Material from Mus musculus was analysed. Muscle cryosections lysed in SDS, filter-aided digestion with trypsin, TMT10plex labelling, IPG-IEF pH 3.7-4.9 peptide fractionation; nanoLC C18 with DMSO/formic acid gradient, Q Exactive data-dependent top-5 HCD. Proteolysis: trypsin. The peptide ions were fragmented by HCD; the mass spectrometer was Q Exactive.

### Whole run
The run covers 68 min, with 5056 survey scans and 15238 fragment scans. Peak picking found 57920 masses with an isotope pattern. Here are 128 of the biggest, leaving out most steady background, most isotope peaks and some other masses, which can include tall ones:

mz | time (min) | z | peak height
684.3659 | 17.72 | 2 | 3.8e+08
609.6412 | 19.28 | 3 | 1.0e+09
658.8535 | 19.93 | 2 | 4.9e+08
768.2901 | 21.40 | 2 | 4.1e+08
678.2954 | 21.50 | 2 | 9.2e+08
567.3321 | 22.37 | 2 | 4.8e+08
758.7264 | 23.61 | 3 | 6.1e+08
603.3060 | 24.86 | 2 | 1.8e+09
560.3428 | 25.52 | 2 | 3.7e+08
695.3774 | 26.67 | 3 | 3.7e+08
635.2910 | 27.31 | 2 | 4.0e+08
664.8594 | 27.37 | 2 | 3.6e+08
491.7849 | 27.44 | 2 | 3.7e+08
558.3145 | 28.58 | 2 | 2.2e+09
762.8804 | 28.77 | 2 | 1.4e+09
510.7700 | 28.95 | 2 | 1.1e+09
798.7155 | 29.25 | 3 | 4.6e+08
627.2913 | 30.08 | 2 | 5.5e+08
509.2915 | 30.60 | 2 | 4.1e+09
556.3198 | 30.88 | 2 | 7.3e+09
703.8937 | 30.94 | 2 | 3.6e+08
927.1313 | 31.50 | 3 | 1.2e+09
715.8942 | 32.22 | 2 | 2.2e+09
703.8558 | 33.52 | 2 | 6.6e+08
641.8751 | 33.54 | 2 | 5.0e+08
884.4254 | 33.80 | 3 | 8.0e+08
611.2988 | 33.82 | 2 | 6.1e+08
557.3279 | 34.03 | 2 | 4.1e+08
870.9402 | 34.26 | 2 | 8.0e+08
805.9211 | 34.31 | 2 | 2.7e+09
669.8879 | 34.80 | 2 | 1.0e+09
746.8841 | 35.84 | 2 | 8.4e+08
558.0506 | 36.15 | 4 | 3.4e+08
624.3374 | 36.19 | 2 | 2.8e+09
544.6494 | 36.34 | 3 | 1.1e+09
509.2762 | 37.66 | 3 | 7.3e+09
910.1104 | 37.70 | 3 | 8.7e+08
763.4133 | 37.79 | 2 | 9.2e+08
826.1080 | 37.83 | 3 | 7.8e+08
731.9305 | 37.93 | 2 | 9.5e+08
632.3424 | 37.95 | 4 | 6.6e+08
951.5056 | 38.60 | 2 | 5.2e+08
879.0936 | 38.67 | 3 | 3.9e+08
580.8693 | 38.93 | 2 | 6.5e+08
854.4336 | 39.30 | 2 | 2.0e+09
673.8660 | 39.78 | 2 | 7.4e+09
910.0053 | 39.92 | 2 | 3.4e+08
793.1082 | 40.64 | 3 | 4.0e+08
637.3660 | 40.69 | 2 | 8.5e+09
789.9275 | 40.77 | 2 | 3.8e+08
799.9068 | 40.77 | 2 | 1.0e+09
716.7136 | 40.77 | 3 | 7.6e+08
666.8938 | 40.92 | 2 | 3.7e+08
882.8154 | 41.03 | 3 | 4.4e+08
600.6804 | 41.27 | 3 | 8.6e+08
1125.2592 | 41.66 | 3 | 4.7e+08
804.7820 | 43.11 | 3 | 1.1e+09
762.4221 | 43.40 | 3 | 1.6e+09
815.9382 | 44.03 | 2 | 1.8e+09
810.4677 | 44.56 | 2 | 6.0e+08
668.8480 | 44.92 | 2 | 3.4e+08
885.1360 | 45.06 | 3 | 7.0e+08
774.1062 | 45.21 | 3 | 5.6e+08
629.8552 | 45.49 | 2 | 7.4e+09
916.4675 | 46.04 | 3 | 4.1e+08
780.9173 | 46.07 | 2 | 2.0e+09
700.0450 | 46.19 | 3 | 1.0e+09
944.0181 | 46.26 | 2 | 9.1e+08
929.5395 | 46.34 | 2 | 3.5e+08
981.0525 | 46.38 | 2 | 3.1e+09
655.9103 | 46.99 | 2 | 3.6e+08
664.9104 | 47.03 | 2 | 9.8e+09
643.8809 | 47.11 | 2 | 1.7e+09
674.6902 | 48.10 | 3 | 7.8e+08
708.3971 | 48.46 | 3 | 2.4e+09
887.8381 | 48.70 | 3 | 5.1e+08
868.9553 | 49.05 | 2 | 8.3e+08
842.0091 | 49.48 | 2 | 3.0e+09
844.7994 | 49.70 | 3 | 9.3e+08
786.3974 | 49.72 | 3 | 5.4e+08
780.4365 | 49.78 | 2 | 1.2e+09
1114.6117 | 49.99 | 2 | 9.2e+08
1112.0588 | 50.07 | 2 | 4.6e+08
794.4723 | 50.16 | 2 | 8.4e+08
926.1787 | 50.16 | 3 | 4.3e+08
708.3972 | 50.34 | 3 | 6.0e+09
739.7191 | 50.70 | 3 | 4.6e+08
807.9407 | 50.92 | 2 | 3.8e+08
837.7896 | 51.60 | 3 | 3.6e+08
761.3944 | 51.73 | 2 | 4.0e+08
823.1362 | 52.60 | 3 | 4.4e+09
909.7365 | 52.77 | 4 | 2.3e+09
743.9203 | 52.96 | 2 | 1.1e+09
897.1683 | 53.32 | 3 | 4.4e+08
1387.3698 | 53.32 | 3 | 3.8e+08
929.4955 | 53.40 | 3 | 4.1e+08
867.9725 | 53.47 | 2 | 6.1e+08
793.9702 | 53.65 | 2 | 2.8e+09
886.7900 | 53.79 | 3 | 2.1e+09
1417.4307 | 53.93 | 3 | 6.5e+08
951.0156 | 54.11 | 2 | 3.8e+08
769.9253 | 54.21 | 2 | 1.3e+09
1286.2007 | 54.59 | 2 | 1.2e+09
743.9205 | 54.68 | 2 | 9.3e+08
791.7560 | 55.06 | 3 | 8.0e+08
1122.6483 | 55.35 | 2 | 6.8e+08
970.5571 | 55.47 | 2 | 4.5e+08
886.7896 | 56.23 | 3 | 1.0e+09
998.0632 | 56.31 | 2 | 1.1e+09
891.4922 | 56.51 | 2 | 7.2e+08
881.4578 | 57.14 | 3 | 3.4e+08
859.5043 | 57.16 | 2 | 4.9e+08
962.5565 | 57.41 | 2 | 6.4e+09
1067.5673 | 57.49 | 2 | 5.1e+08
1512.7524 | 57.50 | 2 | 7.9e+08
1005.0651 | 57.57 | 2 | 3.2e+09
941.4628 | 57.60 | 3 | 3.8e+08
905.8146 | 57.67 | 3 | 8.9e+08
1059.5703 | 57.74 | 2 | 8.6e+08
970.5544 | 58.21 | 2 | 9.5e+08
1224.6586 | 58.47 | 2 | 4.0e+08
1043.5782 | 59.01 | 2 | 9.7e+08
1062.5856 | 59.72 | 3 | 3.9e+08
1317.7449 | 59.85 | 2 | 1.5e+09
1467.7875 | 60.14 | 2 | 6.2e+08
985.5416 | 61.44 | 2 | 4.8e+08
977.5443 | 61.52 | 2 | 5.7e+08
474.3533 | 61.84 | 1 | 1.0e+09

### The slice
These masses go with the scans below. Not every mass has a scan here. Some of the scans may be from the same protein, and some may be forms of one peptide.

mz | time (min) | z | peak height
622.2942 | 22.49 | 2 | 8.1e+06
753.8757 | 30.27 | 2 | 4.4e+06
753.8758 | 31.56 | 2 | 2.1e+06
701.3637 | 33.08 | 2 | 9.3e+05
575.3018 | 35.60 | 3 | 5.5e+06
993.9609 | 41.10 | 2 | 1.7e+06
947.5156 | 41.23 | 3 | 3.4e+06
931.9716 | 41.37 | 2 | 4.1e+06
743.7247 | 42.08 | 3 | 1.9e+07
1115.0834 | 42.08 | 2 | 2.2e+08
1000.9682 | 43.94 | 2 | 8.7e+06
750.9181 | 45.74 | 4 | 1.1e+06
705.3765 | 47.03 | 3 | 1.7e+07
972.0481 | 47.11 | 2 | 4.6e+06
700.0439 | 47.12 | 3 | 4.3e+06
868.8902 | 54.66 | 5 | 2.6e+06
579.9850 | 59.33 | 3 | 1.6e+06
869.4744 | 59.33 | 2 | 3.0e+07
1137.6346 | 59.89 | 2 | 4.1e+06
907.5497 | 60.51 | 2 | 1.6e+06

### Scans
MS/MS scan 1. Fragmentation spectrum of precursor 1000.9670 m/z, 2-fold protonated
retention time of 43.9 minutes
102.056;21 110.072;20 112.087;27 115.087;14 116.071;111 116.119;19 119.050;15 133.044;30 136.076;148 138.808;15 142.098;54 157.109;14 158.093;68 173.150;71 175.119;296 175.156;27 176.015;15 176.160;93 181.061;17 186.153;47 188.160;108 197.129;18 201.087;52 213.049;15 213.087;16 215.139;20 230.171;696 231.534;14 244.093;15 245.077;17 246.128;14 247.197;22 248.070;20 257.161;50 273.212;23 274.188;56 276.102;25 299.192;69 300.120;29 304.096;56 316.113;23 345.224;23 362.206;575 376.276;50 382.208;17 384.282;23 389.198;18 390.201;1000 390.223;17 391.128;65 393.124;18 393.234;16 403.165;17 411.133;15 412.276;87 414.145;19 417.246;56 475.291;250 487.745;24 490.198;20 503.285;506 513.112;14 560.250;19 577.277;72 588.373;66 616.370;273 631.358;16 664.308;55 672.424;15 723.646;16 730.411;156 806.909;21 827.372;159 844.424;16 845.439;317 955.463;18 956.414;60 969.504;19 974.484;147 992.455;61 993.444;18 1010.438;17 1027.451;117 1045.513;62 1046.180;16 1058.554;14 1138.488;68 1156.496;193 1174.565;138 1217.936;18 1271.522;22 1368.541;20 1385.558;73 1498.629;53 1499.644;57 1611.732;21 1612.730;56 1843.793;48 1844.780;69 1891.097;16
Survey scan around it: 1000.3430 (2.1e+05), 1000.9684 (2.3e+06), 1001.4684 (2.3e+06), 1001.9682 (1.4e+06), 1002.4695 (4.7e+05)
Peptide call: [TMT6plex]-C[Carbamidomethyl]LLNDEAEYSC[Carbamidomethyl]E[Methyl]VR, 0.90
Fragment matches: 102.056 is imm. E | 112.087 is imm. R-NH3 | 133.044 is imm. C(cam) | 136.076 is imm. Y | 157.109 is y1-H2O | 158.093 is y1-NH3 | 175.119 is y1 | 201.087 is internal-EA | 230.171 is tag ion | 245.077 is internal-DE | 248.070 is internal-SC[Carbamidomethyl] | 257.161 is y2-NH3 | 274.188 is y2 | 276.102 is internal-C[Carbamidomethyl]E[Methyl]-CO | 304.096 is internal-C[Carbamidomethyl]E[Methyl] | 316.113 is internal-DEA | 362.206 is a1 | 390.201 is b1 | 391.128 is internal-SC[Carbamidomethyl]E[Methyl] | 393.124 is internal-YSC[Carbamidomethyl]-H2O | 403.165 is internal-C[Carbamidomethyl]E[Methyl]V | 411.133 is internal-YSC[Carbamidomethyl] | 417.246 is y3 | 475.291 is a2 | 490.198 is internal-SC[Carbamidomethyl]E[Methyl]V | 503.285 is b2 | 560.250 is y4-NH3 | 577.277 is y4 | 588.373 is a3 | 616.370 is b3 | 664.308 is y5 | 730.411 is b4 | 827.372 is y6 | 845.439 is b5 | 956.414 is y7 | 974.484 is b6 | 992.455 is prec-NH3²⁺ | 1027.451 is y8 | 1045.513 is b7 | 1138.488 is y9-H2O | 1156.496 is y9 | 1174.565 is b8 | 1271.522 is y10 | 1368.541 is y11-NH3 | 1385.558 is y11 | 1611.732 is y13

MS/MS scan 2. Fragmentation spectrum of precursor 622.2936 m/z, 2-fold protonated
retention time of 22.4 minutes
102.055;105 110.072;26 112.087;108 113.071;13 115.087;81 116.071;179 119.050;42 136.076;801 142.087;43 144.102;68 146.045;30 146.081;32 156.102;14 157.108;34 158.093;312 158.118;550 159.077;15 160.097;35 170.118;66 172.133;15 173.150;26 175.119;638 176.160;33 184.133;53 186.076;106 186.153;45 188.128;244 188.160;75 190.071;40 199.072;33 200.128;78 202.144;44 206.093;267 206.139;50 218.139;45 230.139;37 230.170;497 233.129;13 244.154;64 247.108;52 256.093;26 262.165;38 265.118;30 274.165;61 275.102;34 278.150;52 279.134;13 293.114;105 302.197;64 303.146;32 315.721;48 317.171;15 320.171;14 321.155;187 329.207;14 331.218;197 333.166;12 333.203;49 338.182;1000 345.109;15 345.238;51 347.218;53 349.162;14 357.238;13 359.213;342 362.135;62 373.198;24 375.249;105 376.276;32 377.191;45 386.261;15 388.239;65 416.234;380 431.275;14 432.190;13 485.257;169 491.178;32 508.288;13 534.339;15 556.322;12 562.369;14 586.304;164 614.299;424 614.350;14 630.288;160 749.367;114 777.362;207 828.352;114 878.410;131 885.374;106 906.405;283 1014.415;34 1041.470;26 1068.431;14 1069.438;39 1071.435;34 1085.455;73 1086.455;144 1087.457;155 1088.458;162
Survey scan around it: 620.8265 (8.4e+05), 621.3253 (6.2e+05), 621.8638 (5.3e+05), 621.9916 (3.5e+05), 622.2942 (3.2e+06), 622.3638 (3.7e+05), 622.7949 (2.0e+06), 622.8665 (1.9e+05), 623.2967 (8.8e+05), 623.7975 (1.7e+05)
Peptide call: [TMT6plex]-EGD[Dehydrated]TYEYR, 0.75; [TMT6plex]-EGDT[Dehydrated]YEYR, 0.10
Too few site-determining ions to place the modification firmly.
Fragment matches, assuming the first: 102.055 is imm. E | 112.087 is imm. R-NH3 | 136.076 is imm. Y | 157.108 is y1-H2O | 158.093 is y1-NH3 | 175.119 is y1 | 199.072 is internal-D[Dehydrated]T | 230.170 is tag ion | 247.108 is internal-TY-H2O | 256.093 is internal-GD[Dehydrated]T | 265.118 is internal-TY | 275.102 is internal-YE-H2O | 293.114 is internal-YE | 320.171 is y2-H2O | 321.155 is y2-NH3 | 331.218 is a1 | 338.182 is y2 | 359.213 is b1 | 362.135 is internal-D[Dehydrated]TY | 388.239 is a2 | 416.234 is b2 | 485.257 is a3 | 491.178 is internal-D[Dehydrated]TYE | 586.304 is a4 | 614.299 is b4 | 630.288 is y4 | 749.367 is a5 | 777.362 is b5 | 828.352 is y6 | 878.410 is a6 | 885.374 is y7 | 906.405 is b6

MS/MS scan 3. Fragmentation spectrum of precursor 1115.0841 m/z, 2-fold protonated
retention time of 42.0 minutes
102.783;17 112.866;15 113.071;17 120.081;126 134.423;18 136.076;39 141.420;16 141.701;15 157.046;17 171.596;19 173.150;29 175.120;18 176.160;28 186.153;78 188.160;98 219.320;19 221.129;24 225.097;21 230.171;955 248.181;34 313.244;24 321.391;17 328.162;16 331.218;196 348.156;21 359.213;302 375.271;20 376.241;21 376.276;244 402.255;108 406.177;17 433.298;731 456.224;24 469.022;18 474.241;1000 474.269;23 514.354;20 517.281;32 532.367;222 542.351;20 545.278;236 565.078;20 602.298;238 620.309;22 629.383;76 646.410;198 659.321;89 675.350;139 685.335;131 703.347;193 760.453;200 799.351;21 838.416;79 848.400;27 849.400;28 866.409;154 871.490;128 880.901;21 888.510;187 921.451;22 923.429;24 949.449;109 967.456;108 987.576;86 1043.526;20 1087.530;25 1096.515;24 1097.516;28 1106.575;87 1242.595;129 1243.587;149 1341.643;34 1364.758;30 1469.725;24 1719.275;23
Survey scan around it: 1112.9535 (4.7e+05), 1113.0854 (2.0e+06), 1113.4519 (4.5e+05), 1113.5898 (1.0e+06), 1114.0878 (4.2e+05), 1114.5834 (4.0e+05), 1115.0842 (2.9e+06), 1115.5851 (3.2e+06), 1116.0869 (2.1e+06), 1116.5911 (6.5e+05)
Peptide call: [TMT6plex]-EDAGTYTFQVQNNVGK[TMT6plex], 0.99
Fragment matches: 120.081 is imm. F | 136.076 is imm. Y | 230.171 is tag ion | 328.162 is internal-NNV | 331.218 is a1 | 359.213 is b1 | 376.276 is y1 | 433.298 is y2 | 456.224 is internal-VQNN | 474.241 is b2 | 514.354 is y3-H2O | 517.281 is a3 | 532.367 is y3 | 545.278 is b3 | 602.298 is b4 | 629.383 is y4-NH3 | 646.410 is y4 | 675.350 is a5 | 685.335 is b5-H2O | 703.347 is b5 | 760.453 is y5 | 838.416 is a6 | 848.400 is b6-H2O | 849.400 is b6-H2O+i | 866.409 is b6 | 871.490 is y6-NH3 | 888.510 is y6 | 949.449 is b7-H2O | 967.456 is b7 | 987.576 is y7 | 1096.515 is b8-H2O | 1097.516 is b8-H2O+i | 1106.575 is prec-NH3²⁺ | 1242.595 is b9 | 1341.643 is b10 | 1469.725 is b11

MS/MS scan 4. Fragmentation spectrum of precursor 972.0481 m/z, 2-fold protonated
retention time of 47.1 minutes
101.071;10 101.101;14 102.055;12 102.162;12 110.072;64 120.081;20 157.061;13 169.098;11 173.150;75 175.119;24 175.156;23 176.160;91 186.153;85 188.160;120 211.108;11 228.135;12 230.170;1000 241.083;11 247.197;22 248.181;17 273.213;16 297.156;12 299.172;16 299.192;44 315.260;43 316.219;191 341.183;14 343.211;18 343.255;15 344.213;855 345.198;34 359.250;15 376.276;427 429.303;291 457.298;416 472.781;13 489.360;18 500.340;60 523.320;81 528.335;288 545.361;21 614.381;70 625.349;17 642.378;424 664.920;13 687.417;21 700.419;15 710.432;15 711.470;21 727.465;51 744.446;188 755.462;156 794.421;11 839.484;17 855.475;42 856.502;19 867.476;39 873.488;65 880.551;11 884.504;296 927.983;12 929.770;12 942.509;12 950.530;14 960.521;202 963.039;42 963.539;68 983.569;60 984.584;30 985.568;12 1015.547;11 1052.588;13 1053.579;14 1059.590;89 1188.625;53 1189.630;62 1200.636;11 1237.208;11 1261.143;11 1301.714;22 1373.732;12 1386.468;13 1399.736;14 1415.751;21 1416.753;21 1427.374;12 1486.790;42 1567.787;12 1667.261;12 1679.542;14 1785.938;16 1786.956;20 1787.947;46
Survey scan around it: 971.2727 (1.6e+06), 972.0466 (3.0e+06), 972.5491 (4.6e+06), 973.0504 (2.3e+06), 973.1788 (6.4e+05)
Peptide call: [TMT6plex]-NLANLEVSEGD[Dehydrated]TIK[TMT6plex], 0.75; [TMT6plex]-NLANLEVSEGDT[Dehydrated]IK[TMT6plex], 0.10
Too few site-determining ions to place the modification firmly.
Fragment matches, assuming the first: 102.055 is imm. E | 228.135 is internal-NL | 230.170 is tag ion | 299.172 is internal-LAN | 316.219 is a1 | 344.213 is b1 | 359.250 is y1-NH3 | 376.276 is y1 | 429.303 is a2 | 457.298 is b2 | 489.360 is y2 | 500.340 is a3 | 528.335 is b3 | 614.381 is a4 | 625.349 is b4-NH3 | 642.378 is b4 | 727.465 is a5 | 744.446 is y5 | 755.462 is b5 | 855.475 is y6-H2O | 867.476 is b6-NH3 | 873.488 is y6 | 884.504 is b6 | 942.509 is y7-H2O | 960.521 is y7 | 963.039 is prec-H2O²⁺ | 963.539 is prec-NH3²⁺ | 983.569 is b7 | 1052.588 is b8-H2O | 1053.579 is b8-NH3 | 1059.590 is y8 | 1188.625 is y9 | 1189.630 is y9+i | 1301.714 is y10 | 1415.751 is y11 | 1416.753 is y11+i | 1486.790 is y12

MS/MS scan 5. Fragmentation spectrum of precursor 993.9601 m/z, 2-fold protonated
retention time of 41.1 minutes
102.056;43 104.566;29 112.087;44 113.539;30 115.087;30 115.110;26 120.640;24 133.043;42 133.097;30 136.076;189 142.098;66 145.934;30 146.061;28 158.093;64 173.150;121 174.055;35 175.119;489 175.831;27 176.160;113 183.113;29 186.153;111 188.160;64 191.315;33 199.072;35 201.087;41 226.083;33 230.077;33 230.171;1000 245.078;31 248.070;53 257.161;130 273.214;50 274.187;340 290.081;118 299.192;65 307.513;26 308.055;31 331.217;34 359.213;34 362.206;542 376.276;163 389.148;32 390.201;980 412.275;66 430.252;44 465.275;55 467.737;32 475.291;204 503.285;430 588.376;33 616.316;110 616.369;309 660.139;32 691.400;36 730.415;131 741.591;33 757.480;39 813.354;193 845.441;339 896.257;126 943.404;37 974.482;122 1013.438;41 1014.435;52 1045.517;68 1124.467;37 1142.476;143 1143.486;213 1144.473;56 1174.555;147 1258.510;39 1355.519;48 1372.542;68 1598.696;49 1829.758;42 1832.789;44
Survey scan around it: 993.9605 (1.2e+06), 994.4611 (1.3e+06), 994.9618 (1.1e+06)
Compared with scan 1, the neutral mass is about 14.01 Da lighter. Recurring here: scan 1's b3, b4, b5, b6, b7, b8, y1 and y2. Moved by the same mass: scan 1's y6 to 813.354, y8 to 1013.438, y9 to 1142.476.
Peptide call: [TMT6plex]-C[Carbamidomethyl]LLNDEAEYSC[Carbamidomethyl]EVR, 0.99
Fragment matches: 102.056 is imm. E | 112.087 is imm. R-NH3 | 133.043 is imm. C(cam) | 136.076 is imm. Y | 158.093 is y1-NH3 | 175.119 is y1 | 201.087 is internal-EA | 230.077 is internal-ND | 230.171 is tag ion | 245.078 is internal-DE | 248.070 is internal-SC[Carbamidomethyl] | 257.161 is y2-NH3 | 274.187 is y2 | 290.081 is internal-C[Carbamidomethyl]E | 362.206 is a1 | 389.148 is internal-C[Carbamidomethyl]EV | 390.201 is b1 | 475.291 is a2 | 503.285 is b2 | 588.376 is a3 | 616.369 is b3 | 730.415 is b4 | 813.354 is y6 | 845.441 is b5 | 974.482 is b6 | 1013.438 is y8 | 1045.517 is b7 | 1124.467 is y9-H2O | 1142.476 is y9 | 1174.555 is b8

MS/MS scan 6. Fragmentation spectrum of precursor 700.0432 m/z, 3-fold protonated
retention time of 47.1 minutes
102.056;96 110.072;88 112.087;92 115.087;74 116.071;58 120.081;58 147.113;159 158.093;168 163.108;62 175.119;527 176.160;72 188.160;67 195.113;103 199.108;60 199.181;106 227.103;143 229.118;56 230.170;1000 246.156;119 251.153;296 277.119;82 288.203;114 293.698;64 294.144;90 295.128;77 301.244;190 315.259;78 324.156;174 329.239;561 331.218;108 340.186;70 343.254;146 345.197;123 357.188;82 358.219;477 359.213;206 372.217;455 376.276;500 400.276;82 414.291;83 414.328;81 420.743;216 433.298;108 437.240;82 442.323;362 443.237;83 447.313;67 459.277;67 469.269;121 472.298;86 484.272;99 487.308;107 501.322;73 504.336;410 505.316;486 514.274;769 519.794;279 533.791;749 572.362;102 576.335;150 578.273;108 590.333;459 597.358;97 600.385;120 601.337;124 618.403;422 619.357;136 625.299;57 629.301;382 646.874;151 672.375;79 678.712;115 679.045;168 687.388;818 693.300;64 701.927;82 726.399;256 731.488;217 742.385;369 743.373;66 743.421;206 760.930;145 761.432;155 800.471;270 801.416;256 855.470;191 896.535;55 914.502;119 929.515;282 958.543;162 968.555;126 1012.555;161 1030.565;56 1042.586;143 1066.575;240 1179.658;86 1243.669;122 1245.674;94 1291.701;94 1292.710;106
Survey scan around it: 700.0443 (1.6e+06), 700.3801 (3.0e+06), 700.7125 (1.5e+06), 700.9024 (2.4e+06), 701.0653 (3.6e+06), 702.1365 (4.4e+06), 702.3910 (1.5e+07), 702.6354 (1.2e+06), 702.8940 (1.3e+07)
Peptide call: [TMT6plex]-DRLEPPELILDANM[Oxidation]AR, 0.99
Fragment matches: 102.056 is imm. E | 112.087 is imm. R-NH3 | 158.093 is y1-NH3 | 175.119 is y1 | 230.170 is tag ion | 246.156 is y2 | 251.153 is b2²⁺ | 324.156 is internal-EPP | 340.186 is internal-LEP | 345.197 is b1 | 372.217 is b4²⁺ | 420.743 is b5²⁺ | 437.240 is internal-LEPP | 443.237 is y4-CH4SO | 469.269 is b6²⁺ | 484.272 is b2-NH3 | 514.274 is y5-CH4SO | 533.791 is b7²⁺ | 578.273 is y5 | 590.333 is b8²⁺ | 597.358 is b3-NH3 | 629.301 is y6-CH4SO | 646.874 is b9²⁺ | 678.712 is prec-CH4SO³⁺ | 679.045 is prec-CH4SO³⁺+i | 693.300 is y6 | 726.399 is b4-NH3 | 742.385 is y7-CH4SO | 743.421 is b4 | 760.930 is b11²⁺ | 761.432 is b11²⁺+i | 855.470 is y8-CH4SO | 968.555 is y9-CH4SO | 1066.575 is b7 | 1179.658 is b8 | 1291.701 is y12-CH4SO | 1292.710 is y12-CH4SO+i
Likely interfering peptide: [TMT6plex]-EIEAEIQALR (2+), giving 288.203 is y2 | 472.298 is b2 | 600.385 is y5 | 601.337 is b3 | 672.375 is b4 | 801.416 is b5 | 914.502 is b6 | 1042.586 is y9

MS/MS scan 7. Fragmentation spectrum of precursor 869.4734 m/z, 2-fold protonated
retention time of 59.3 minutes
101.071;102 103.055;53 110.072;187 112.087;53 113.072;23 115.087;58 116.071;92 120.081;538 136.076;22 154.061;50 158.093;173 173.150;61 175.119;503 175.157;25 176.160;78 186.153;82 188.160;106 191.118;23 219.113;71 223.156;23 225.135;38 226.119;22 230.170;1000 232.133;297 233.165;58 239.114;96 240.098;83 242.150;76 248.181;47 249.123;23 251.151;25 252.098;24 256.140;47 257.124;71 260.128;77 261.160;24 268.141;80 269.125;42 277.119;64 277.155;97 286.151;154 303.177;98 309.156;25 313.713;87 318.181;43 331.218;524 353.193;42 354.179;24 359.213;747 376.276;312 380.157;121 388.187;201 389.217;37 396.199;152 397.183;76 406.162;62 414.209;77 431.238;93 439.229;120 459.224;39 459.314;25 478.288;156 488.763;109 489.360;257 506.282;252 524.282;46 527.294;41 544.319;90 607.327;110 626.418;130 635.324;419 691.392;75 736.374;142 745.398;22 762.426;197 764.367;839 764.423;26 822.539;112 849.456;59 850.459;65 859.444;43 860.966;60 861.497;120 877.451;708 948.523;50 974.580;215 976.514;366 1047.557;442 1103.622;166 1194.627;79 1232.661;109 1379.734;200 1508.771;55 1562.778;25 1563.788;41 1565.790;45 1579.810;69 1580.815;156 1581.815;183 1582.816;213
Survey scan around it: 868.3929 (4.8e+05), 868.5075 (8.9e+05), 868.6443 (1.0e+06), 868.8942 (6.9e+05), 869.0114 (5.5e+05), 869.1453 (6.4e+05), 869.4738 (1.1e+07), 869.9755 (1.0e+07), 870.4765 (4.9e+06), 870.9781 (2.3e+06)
Peptide call: [TMT6plex]-EFEELVAFIQQR, 0.99
Fragment matches: 101.071 is imm. Q | 112.087 is imm. R-NH3 | 120.081 is imm. F | 158.093 is y1-NH3 | 175.119 is y1 | 191.118 is internal-AF-CO | 219.113 is internal-AF | 230.170 is tag ion | 233.165 is internal-FI-CO | 242.150 is internal-IQ | 249.123 is internal-FE-CO | 257.124 is internal-QQ | 261.160 is internal-FI | 277.119 is internal-FE | 286.151 is y2-NH3 | 303.177 is y2 | 318.181 is internal-VAF | 331.218 is a1 | 359.213 is b1 | 389.217 is internal-FIQ | 406.162 is internal-FEE | 414.209 is y3-NH3 | 431.238 is y3 | 478.288 is a2 | 506.282 is b2 | 527.294 is y4-NH3 | 544.319 is y4 | 607.327 is a3 | 635.324 is b3 | 691.392 is y5 | 736.374 is a4 | 745.398 is y6-NH3 | 762.426 is y6 | 764.367 is b4 | 849.456 is a5 | 859.444 is b5-H2O | 860.966 is prec-NH3²⁺ | 861.497 is y7 | 877.451 is b5 | 948.523 is a6 | 974.580 is y8 | 976.514 is b6 | 1047.557 is b7 | 1103.622 is y9 | 1194.627 is b8 | 1232.661 is y10 | 1379.734 is y11

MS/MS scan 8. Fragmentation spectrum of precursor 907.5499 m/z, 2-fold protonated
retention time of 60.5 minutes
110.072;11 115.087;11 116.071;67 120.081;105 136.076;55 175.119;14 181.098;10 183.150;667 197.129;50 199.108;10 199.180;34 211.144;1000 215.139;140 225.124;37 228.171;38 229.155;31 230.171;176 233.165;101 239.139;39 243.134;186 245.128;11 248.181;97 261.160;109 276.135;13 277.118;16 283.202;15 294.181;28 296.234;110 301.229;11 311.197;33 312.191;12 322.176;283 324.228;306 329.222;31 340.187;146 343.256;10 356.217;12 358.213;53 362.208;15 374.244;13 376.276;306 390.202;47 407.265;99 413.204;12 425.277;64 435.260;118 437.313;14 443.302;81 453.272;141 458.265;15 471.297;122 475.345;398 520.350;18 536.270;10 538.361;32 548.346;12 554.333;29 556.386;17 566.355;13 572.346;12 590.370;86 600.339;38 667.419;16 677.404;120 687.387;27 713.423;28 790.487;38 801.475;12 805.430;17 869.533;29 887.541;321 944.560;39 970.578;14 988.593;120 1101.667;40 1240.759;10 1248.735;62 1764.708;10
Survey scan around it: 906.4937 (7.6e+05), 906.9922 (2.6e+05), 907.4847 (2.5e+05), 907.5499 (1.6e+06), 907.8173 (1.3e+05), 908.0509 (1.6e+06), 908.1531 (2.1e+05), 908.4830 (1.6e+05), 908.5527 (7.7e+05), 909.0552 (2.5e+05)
Peptide call: ELPLIFITPLSDVK[TMT6plex], 0.99
Fragment matches: 120.081 is imm. F | 181.098 is internal-TP-H2O | 183.150 is internal-LP-CO | 199.108 is internal-TP | 211.144 is internal-LP | 215.139 is a2 | 225.124 is b2-H2O | 230.171 is tag ion | 233.165 is internal-IF-CO | 243.134 is b2 | 261.160 is internal-IF | 312.191 is a3 | 322.176 is b3-H2O | 324.228 is internal-LPL | 340.187 is b3 | 362.208 is internal-FIT | 374.244 is internal-LIF | 376.276 is y1 | 413.204 is internal-PLSD | 425.277 is a4 | 435.260 is b4-H2O | 437.313 is internal-LPLI | 453.272 is b4 | 471.297 is internal-PLIF | 475.345 is y2 | 538.361 is a5 | 548.346 is b5-H2O | 566.355 is b5 | 590.370 is y3 | 677.404 is y4 | 713.423 is b6 | 790.487 is y5 | 869.533 is y6-H2O | 887.541 is y6 | 970.578 is y7-H2O | 988.593 is y7 | 1101.667 is y8 | 1248.735 is y9

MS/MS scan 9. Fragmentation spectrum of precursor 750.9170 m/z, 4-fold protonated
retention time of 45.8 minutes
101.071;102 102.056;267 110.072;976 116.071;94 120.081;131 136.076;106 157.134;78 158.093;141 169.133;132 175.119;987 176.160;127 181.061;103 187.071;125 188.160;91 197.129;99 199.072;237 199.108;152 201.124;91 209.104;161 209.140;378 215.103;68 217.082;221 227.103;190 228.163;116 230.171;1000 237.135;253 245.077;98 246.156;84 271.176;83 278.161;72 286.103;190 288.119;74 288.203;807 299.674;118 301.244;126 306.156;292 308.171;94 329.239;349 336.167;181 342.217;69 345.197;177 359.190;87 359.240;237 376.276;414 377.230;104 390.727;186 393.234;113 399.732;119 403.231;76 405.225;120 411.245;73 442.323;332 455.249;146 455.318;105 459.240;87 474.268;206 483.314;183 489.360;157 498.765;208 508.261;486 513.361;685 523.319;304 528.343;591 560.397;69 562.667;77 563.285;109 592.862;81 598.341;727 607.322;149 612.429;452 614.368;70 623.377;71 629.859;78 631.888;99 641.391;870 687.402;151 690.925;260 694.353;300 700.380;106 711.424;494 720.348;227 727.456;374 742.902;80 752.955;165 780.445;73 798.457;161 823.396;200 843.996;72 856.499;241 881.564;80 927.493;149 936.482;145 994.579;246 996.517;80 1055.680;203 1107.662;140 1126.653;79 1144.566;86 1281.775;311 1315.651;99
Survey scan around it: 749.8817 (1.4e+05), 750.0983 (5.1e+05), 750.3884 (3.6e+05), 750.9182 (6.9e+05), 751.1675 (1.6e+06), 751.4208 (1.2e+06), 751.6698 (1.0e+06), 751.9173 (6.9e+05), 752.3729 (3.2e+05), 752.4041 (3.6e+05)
Peptide call: [TMT6plex]-VLAVN[Deamidated]EAGESDPAHVPEPVLVK[TMT6plex]DR, 0.99
Fragment matches: 102.056 is imm. E | 110.072 is imm. H | 158.093 is y1-NH3 | 175.119 is y1 | 230.171 is tag ion | 301.244 is a1 | 306.156 is internal-PAH | 308.171 is internal-AHV | 329.239 is b1 | 405.225 is internal-PAHV | 442.323 is b2 | 513.361 is b3 | 528.343 is y7²⁺ | 562.667 is y13³⁺ | 592.862 is y8²⁺ | 612.429 is b4 | 641.391 is y9²⁺ | 690.925 is y10²⁺ | 727.456 is b5 | 856.499 is b6 | 881.564 is internal-PVLVK[TMT6plex]D | 1055.680 is y7 | 1281.775 is y9 | 1315.651 is b11

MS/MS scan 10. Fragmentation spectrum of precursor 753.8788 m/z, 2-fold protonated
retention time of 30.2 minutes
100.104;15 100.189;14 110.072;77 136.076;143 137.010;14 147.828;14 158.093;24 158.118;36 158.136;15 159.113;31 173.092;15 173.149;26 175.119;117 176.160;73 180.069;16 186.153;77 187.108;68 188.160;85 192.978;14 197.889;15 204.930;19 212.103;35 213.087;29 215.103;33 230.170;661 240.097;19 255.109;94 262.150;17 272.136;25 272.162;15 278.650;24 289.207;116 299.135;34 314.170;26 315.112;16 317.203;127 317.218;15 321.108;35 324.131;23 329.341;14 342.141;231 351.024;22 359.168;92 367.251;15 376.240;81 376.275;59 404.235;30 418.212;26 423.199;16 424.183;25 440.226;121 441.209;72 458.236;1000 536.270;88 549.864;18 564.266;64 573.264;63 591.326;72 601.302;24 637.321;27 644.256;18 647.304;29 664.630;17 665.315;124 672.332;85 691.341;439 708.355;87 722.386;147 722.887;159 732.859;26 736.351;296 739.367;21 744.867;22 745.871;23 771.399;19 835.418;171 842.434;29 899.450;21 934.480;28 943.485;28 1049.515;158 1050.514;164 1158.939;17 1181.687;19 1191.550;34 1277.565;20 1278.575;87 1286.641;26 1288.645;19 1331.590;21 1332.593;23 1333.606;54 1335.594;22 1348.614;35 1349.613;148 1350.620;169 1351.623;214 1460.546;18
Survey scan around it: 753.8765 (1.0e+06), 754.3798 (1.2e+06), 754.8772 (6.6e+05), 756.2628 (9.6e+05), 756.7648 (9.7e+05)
Peptide call: [TMT6plex]-SSC[Carbamidomethyl]TAVVDVSD[Dehydrated]R, 0.90
Fragment matches: 158.093 is y1-NH3 | 159.113 is internal-VS-CO | 173.092 is internal-TA | 175.119 is y1 | 187.108 is internal-VS | 215.103 is internal-VD | 230.170 is tag ion | 255.109 is y2-NH3 | 272.136 is y2 | 272.162 is internal-TAV | 289.207 is a1 | 314.170 is internal-VVD | 317.203 is b1 | 342.141 is y3-NH3 | 359.168 is y3 | 376.240 is a2 | 404.235 is b2 | 440.226 is y4-H2O | 441.209 is y4-NH3 | 458.236 is y4 | 536.270 is a3 | 564.266 is b3 | 573.264 is y5 | 637.321 is a4 | 647.304 is b4-H2O | 665.315 is b4 | 672.332 is y6 | 708.355 is a5 | 736.351 is b5 | 744.867 is prec-H2O²⁺ | 771.399 is y7 | 835.418 is b6 | 842.434 is y8 | 934.480 is b7 | 943.485 is y9 | 1049.515 is b8 | 1050.514 is b8+i

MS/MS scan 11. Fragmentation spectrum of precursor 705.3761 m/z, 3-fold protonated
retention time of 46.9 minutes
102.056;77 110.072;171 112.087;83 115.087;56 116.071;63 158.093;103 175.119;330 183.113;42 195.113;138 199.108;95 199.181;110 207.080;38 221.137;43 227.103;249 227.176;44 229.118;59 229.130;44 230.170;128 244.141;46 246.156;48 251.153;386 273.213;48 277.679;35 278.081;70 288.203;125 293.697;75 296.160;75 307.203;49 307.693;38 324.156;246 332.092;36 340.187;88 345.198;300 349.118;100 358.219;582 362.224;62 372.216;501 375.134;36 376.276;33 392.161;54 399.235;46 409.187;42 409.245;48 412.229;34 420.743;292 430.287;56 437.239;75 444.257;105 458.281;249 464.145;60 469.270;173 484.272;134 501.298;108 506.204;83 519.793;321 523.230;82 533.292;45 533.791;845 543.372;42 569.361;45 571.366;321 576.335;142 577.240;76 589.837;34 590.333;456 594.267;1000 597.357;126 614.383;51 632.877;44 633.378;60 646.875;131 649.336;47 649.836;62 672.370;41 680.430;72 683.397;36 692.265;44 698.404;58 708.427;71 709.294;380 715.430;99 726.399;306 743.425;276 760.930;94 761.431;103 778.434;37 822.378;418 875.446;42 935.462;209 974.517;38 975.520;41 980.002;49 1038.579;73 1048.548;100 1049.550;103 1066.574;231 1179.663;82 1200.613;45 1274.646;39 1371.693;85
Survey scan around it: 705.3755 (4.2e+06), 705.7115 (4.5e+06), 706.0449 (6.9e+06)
Compared with scan 6, this peptide measures about 16.00 Da heavier. Recurring here: scan 6's b7, b7²⁺, b8, b8²⁺, b9²⁺, b11²⁺, y1 and y2. Moved by the same mass: that scan's y5 to 594.267, y6 to 709.294.
Peptide call: [TMT6plex]-DRLEPPELILDANM[Dioxidation]AR, 0.90
Fragment matches: 102.056 is imm. E | 112.087 is imm. R-NH3 | 158.093 is y1-NH3 | 175.119 is y1 | 195.113 is internal-PP | 199.108 is internal-EP-CO | 199.181 is internal-LI-CO | 227.103 is internal-EP | 227.176 is internal-LI | 229.118 is internal-LD | 229.130 is y2-NH3 | 230.170 is tag ion | 246.156 is y2 | 251.153 is b2²⁺ | 278.081 is internal-NM[Dioxidation] | 307.693 is b3²⁺ | 324.156 is internal-EPP | 340.187 is internal-LEP | 345.198 is b1 | 349.118 is internal-ANM[Dioxidation] | 372.216 is b4²⁺ | 392.161 is y3-NH3 | 399.235 is internal-RLE | 409.187 is y3 | 412.229 is b5-NH3²⁺ | 420.743 is b5²⁺ | 437.239 is internal-LEPP | 464.145 is internal-DANM[Dioxidation] | 469.270 is b6²⁺ | 484.272 is b2-NH3 | 501.298 is b2 | 506.204 is y4-NH3 | 523.230 is y4 | 533.791 is b7²⁺ | 577.240 is y5-NH3 | 590.333 is b8²⁺ | 594.267 is y5 | 597.357 is b3-NH3 | 614.383 is b3 | 646.875 is b9²⁺ | 692.265 is y6-NH3 | 709.294 is y6 | 715.430 is a4 | 726.399 is b4-NH3 | 743.425 is b4 | 760.930 is b11²⁺ | 761.431 is b11²⁺+i | 822.378 is y7 | 935.462 is y8 | 1038.579 is a7 | 1048.548 is y9 | 1049.550 is b7-NH3 | 1066.574 is b7 | 1179.663 is b8 | 1274.646 is y11 | 1371.693 is y12

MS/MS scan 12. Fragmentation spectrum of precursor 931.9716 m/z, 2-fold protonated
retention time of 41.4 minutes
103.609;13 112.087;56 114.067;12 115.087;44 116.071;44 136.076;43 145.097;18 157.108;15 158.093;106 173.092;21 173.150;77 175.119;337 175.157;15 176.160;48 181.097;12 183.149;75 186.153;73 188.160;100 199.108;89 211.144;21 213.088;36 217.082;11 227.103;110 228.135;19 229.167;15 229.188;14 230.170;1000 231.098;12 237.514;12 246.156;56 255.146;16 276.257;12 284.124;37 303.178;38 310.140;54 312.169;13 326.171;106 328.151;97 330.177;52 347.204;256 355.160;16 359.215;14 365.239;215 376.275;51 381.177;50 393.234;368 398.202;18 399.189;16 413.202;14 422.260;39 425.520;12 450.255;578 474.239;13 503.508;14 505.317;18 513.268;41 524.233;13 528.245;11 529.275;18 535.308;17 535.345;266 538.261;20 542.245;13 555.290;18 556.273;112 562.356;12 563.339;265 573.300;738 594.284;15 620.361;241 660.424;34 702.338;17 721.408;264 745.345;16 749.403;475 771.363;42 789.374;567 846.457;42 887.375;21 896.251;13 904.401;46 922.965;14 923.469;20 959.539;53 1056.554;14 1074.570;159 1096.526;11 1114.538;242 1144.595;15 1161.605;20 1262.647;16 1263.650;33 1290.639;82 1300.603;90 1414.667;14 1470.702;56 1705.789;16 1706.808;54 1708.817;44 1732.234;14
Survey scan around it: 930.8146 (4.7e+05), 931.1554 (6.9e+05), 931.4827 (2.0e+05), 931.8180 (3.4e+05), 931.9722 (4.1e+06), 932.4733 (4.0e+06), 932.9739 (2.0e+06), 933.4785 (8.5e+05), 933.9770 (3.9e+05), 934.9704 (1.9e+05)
Peptide call: [TMT6plex]-YGIGEPLDSEPETAR, 0.99
Fragment matches: 112.087 is imm. R-NH3 | 136.076 is imm. Y | 145.097 is internal-TA-CO | 157.108 is y1-H2O | 158.093 is y1-NH3 | 173.092 is internal-TA | 175.119 is y1 | 183.149 is internal-PL-CO | 199.108 is internal-EP-CO | 211.144 is internal-PL | 213.088 is internal-ET-H2O | 217.082 is internal-SE | 227.103 is internal-EP | 228.135 is internal-GIG | 230.170 is tag ion | 231.098 is internal-ET | 246.156 is y2 | 284.124 is internal-GEP | 310.140 is internal-PET-H2O | 326.171 is internal-PLD | 328.151 is internal-PET | 330.177 is y3-NH3 | 347.204 is y3 | 365.239 is a1 | 393.234 is b1 | 399.189 is internal-PETA | 413.202 is internal-PLDS | 422.260 is a2 | 450.255 is b2 | 535.345 is a3 | 542.245 is internal-PLDSE | 555.290 is y5-H2O | 556.273 is y5-NH3 | 563.339 is b3 | 573.300 is y5 | 620.361 is b4 | 702.338 is y6 | 721.408 is a5 | 749.403 is b5 | 771.363 is y7-H2O | 789.374 is y7 | 846.457 is b6 | 887.375 is y8-NH3 | 904.401 is y8 | 922.965 is prec-H2O²⁺ | 923.469 is prec-H2O²⁺+i | 959.539 is b7 | 1056.554 is b8-H2O | 1074.570 is b8 | 1096.526 is y10-H2O | 1114.538 is y10 | 1161.605 is b9 | 1262.647 is a10 | 1290.639 is b10 | 1300.603 is y12 | 1470.702 is y14

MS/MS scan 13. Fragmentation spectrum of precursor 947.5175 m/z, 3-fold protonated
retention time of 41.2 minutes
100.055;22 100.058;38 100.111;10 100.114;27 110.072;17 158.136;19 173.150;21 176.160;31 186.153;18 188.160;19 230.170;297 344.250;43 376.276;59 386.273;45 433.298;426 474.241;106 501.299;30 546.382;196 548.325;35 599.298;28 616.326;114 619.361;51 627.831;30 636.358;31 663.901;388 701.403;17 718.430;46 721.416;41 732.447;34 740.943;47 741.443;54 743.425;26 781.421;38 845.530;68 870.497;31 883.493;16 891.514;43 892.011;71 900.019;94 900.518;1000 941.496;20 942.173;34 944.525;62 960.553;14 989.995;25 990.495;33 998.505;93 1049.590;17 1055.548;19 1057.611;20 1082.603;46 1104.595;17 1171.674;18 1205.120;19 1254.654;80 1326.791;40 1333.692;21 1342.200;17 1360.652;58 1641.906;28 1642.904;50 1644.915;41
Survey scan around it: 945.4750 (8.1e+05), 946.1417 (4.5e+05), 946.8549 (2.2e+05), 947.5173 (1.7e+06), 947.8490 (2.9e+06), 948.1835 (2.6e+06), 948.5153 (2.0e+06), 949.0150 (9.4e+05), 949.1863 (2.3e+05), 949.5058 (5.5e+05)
Peptide call: [TMT6plex]-RDDQTLE[Methyl]SGDK[TMT6plex]YDIIADGK[TMT6plex], 0.75; [TMT6plex]-RDDQTLESGD[Methyl]K[TMT6plex]YDIIADGK[TMT6plex], 0.10
Too few site-determining ions to place the modification firmly.
Fragment matches, assuming the first: 230.170 is tag ion | 376.276 is y1 | 386.273 is b1 | 433.298 is y2 | 501.299 is b2 | 548.325 is y3 | 599.298 is b3-NH3 | 616.326 is b3 | 619.361 is y4 | 636.358 is internal-DK[TMT6plex]Y | 732.447 is y5 | 740.943 is y9²⁺ | 741.443 is y9²⁺+i | 845.530 is y6 | 960.553 is y7 | 989.995 is b13-NH3²⁺ | 990.495 is b13-NH3²⁺+i | 998.505 is b13²⁺ | 1104.595 is y16-NH3²⁺ | 1360.652 is b10

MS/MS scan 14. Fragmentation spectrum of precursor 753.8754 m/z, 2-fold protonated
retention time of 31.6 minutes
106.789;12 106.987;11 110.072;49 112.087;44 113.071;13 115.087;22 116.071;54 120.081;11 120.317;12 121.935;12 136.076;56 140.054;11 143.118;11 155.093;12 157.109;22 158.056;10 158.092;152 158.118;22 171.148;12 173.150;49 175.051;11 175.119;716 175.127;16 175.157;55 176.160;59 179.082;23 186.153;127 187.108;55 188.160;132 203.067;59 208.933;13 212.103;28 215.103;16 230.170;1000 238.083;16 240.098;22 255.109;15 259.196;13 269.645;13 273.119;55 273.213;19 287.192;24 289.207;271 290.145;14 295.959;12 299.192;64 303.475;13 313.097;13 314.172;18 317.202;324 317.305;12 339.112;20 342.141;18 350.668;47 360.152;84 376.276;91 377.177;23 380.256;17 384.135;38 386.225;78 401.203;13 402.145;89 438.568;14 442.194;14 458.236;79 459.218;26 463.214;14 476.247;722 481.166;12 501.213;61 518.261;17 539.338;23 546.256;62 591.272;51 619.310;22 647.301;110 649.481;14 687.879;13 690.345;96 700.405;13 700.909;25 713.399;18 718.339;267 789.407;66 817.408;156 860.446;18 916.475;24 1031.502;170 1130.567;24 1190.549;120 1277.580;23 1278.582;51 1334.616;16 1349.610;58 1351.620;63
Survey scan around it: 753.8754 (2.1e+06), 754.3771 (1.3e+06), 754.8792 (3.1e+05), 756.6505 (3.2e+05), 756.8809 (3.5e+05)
Peptide call: [TMT6plex]-SS[Dehydrated]C[Carbamidomethyl]TAVVDVSDR, 0.80; [TMT6plex]-SSC[Carbamidomethyl]T[Dehydrated]AVVDVSDR, 0.10
Too few site-determining ions to place the modification firmly.
Fragment matches, assuming the first: 112.087 is imm. R-NH3 | 157.109 is y1-H2O | 158.092 is y1-NH3 | 175.119 is y1 | 187.108 is internal-VS | 203.067 is internal-SD | 215.103 is internal-VD | 230.170 is tag ion | 273.119 is y2-NH3 | 289.207 is a1 | 290.145 is y2 | 314.172 is internal-VVD | 317.202 is b1 | 360.152 is y3-NH3 | 377.177 is y3 | 386.225 is b2 | 401.203 is internal-VDVS | 402.145 is internal-S[Dehydrated]C[Carbamidomethyl]TA | 458.236 is y4-H2O | 459.218 is y4-NH3 | 476.247 is y4 | 518.261 is a3 | 546.256 is b3 | 591.272 is y5 | 619.310 is a4 | 647.301 is b4 | 690.345 is y6 | 718.339 is b5 | 789.407 is y7 | 817.408 is b6 | 860.446 is y8 | 916.475 is b7 | 1031.502 is b8 | 1130.567 is b9 | 1190.549 is y11

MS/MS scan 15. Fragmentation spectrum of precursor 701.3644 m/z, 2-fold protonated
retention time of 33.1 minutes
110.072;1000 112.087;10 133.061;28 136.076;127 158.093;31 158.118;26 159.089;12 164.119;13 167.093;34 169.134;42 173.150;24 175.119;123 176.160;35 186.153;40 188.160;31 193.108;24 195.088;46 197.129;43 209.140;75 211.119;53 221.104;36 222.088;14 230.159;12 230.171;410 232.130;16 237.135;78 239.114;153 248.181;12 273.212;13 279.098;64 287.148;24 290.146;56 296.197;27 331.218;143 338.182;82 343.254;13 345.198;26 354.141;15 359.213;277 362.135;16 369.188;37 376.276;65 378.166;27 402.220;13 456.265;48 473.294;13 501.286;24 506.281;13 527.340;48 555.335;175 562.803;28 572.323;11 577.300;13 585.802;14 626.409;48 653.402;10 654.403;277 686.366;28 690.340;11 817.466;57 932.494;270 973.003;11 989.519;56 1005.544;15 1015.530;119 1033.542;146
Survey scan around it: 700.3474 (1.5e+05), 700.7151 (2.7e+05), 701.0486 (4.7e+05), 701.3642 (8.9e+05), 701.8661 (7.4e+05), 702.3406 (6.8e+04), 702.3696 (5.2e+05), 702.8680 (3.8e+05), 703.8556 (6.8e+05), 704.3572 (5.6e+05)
Peptide call: [TMT6plex]-EPVVYDTHVN, 0.99
Fragment matches: 110.072 is imm. H | 133.061 is y1 | 136.076 is imm. Y | 169.134 is internal-PV-CO | 197.129 is internal-PV | 209.140 is internal-HV-CO | 211.119 is internal-TH-CO | 221.104 is internal-TH-H2O | 230.171 is tag ion | 232.130 is y2 | 237.135 is internal-HV | 239.114 is internal-TH | 279.098 is internal-YD | 296.197 is internal-PVV | 331.218 is a1 | 338.182 is internal-THV | 354.141 is internal-DTH | 359.213 is b1 | 369.188 is y3 | 378.166 is internal-VYD | 456.265 is b2 | 527.340 is a3 | 555.335 is b3 | 585.802 is b8²⁺ | 626.409 is a4 | 654.403 is b4 | 817.466 is b5 | 932.494 is b6 | 1005.544 is a7 | 1015.530 is b7-H2O | 1033.542 is b7

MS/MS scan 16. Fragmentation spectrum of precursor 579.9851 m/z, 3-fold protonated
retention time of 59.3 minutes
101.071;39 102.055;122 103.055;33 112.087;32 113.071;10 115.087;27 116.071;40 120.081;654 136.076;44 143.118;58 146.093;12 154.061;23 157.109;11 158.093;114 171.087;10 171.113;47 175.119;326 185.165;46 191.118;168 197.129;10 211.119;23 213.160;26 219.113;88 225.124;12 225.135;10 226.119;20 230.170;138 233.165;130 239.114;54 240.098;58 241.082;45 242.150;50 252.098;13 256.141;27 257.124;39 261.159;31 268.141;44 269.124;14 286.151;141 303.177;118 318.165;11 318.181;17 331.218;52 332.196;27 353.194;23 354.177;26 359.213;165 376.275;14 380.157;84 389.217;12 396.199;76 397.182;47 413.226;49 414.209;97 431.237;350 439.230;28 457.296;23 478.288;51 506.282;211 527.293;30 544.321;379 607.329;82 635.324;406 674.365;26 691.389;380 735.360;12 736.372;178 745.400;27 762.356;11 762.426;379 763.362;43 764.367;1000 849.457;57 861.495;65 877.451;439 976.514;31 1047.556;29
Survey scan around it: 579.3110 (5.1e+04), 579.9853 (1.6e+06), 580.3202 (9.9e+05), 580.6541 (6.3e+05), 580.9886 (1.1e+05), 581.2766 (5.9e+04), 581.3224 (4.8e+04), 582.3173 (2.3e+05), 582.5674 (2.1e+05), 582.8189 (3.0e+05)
Same neutral mass as scan 7, in a different charge state and at about the same time. Shared peaks include scan 7's b7, y1, y2, y3, y4, y5, y6 and y7.
Peptide call: [TMT6plex]-EFEELVAFIQQR, 0.99
Fragment matches: 101.071 is imm. Q | 102.055 is imm. E | 112.087 is imm. R-NH3 | 120.081 is imm. F | 143.118 is internal-VA-CO | 157.109 is y1-H2O | 158.093 is y1-NH3 | 171.113 is internal-VA | 175.119 is y1 | 185.165 is internal-LV-CO | 191.118 is internal-AF-CO | 213.160 is internal-LV | 219.113 is internal-AF | 230.170 is tag ion | 233.165 is internal-FI-CO | 242.150 is internal-IQ | 257.124 is internal-QQ | 261.159 is internal-FI | 286.151 is y2-NH3 | 303.177 is y2 | 318.181 is internal-VAF | 331.218 is a1 | 332.196 is internal-AFI | 359.213 is b1 | 389.217 is internal-FIQ | 413.226 is y3-H2O | 414.209 is y3-NH3 | 431.237 is y3 | 478.288 is a2 | 506.282 is b2 | 527.293 is y4-NH3 | 544.321 is y4 | 607.329 is a3 | 635.324 is b3 | 674.365 is y5-NH3 | 691.389 is y5 | 736.372 is a4 | 745.400 is y6-NH3 | 762.426 is y6 | 764.367 is b4 | 849.457 is a5 | 861.495 is y7 | 877.451 is b5 | 976.514 is b6 | 1047.556 is b7

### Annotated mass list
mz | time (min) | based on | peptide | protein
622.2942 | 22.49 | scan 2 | [TMT6plex]-EGD[Dehydrated]TYEYR (site uncertain) | Ttn
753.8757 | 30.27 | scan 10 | [TMT6plex]-SSC[Carbamidomethyl]TAVVDVSD[Dehydrated]R | Ttn
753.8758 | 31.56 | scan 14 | [TMT6plex]-SS[Dehydrated]C[Carbamidomethyl]TAVVDVSDR (site uncertain) | Ttn
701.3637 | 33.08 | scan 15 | [TMT6plex]-EPVVYDTHVN | Ttn
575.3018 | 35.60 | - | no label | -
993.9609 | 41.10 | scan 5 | [TMT6plex]-C[Carbamidomethyl]LLNDEAEYSC[Carbamidomethyl]EVR | Ttn
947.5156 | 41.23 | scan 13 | [TMT6plex]-RDDQTLE[Methyl]SGDK[TMT6plex]YDIIADGK[TMT6plex] (site uncertain) | Ttn
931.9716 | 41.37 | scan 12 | [TMT6plex]-YGIGEPLDSEPETAR | Ttn
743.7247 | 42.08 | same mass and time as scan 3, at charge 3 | [TMT6plex]-EDAGTYTFQVQNNVGK[TMT6plex] | Ttn
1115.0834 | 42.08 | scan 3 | [TMT6plex]-EDAGTYTFQVQNNVGK[TMT6plex] | Ttn
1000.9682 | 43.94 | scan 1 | [TMT6plex]-C[Carbamidomethyl]LLNDEAEYSC[Carbamidomethyl]E[Methyl]VR | Ttn
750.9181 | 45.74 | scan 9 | [TMT6plex]-VLAVN[Deamidated]EAGESDPAHVPEPVLVK[TMT6plex]DR | Ttn
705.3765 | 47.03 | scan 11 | [TMT6plex]-DRLEPPELILDANM[Dioxidation]AR | Ttn
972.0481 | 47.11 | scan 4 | [TMT6plex]-NLANLEVSEGD[Dehydrated]TIK[TMT6plex] (site uncertain) | Ttn
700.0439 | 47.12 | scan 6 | [TMT6plex]-DRLEPPELILDANM[Oxidation]AR | Ttn
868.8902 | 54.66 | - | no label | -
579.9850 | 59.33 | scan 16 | [TMT6plex]-EFEELVAFIQQR | Ttn
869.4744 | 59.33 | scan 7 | [TMT6plex]-EFEELVAFIQQR | Ttn
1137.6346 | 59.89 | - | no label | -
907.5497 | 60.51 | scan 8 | ELPLIFITPLSDVK[TMT6plex] | Ttn

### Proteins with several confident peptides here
- Scans 1, 2, 3, 4, 5, 6, 7, 8, 9, 10, 11, 12, 13, 14, 15 and 16: 12 peptides of Titin (Ttn, A2ASS6). These scans cover residues 6657-6684, 9526-9537, 13626-13639, 14224-14237, 14257-14270, 14375-14393, 17951-17960, 18086-18100, 18572-18579 and 18978-19015 of its 35213 residues.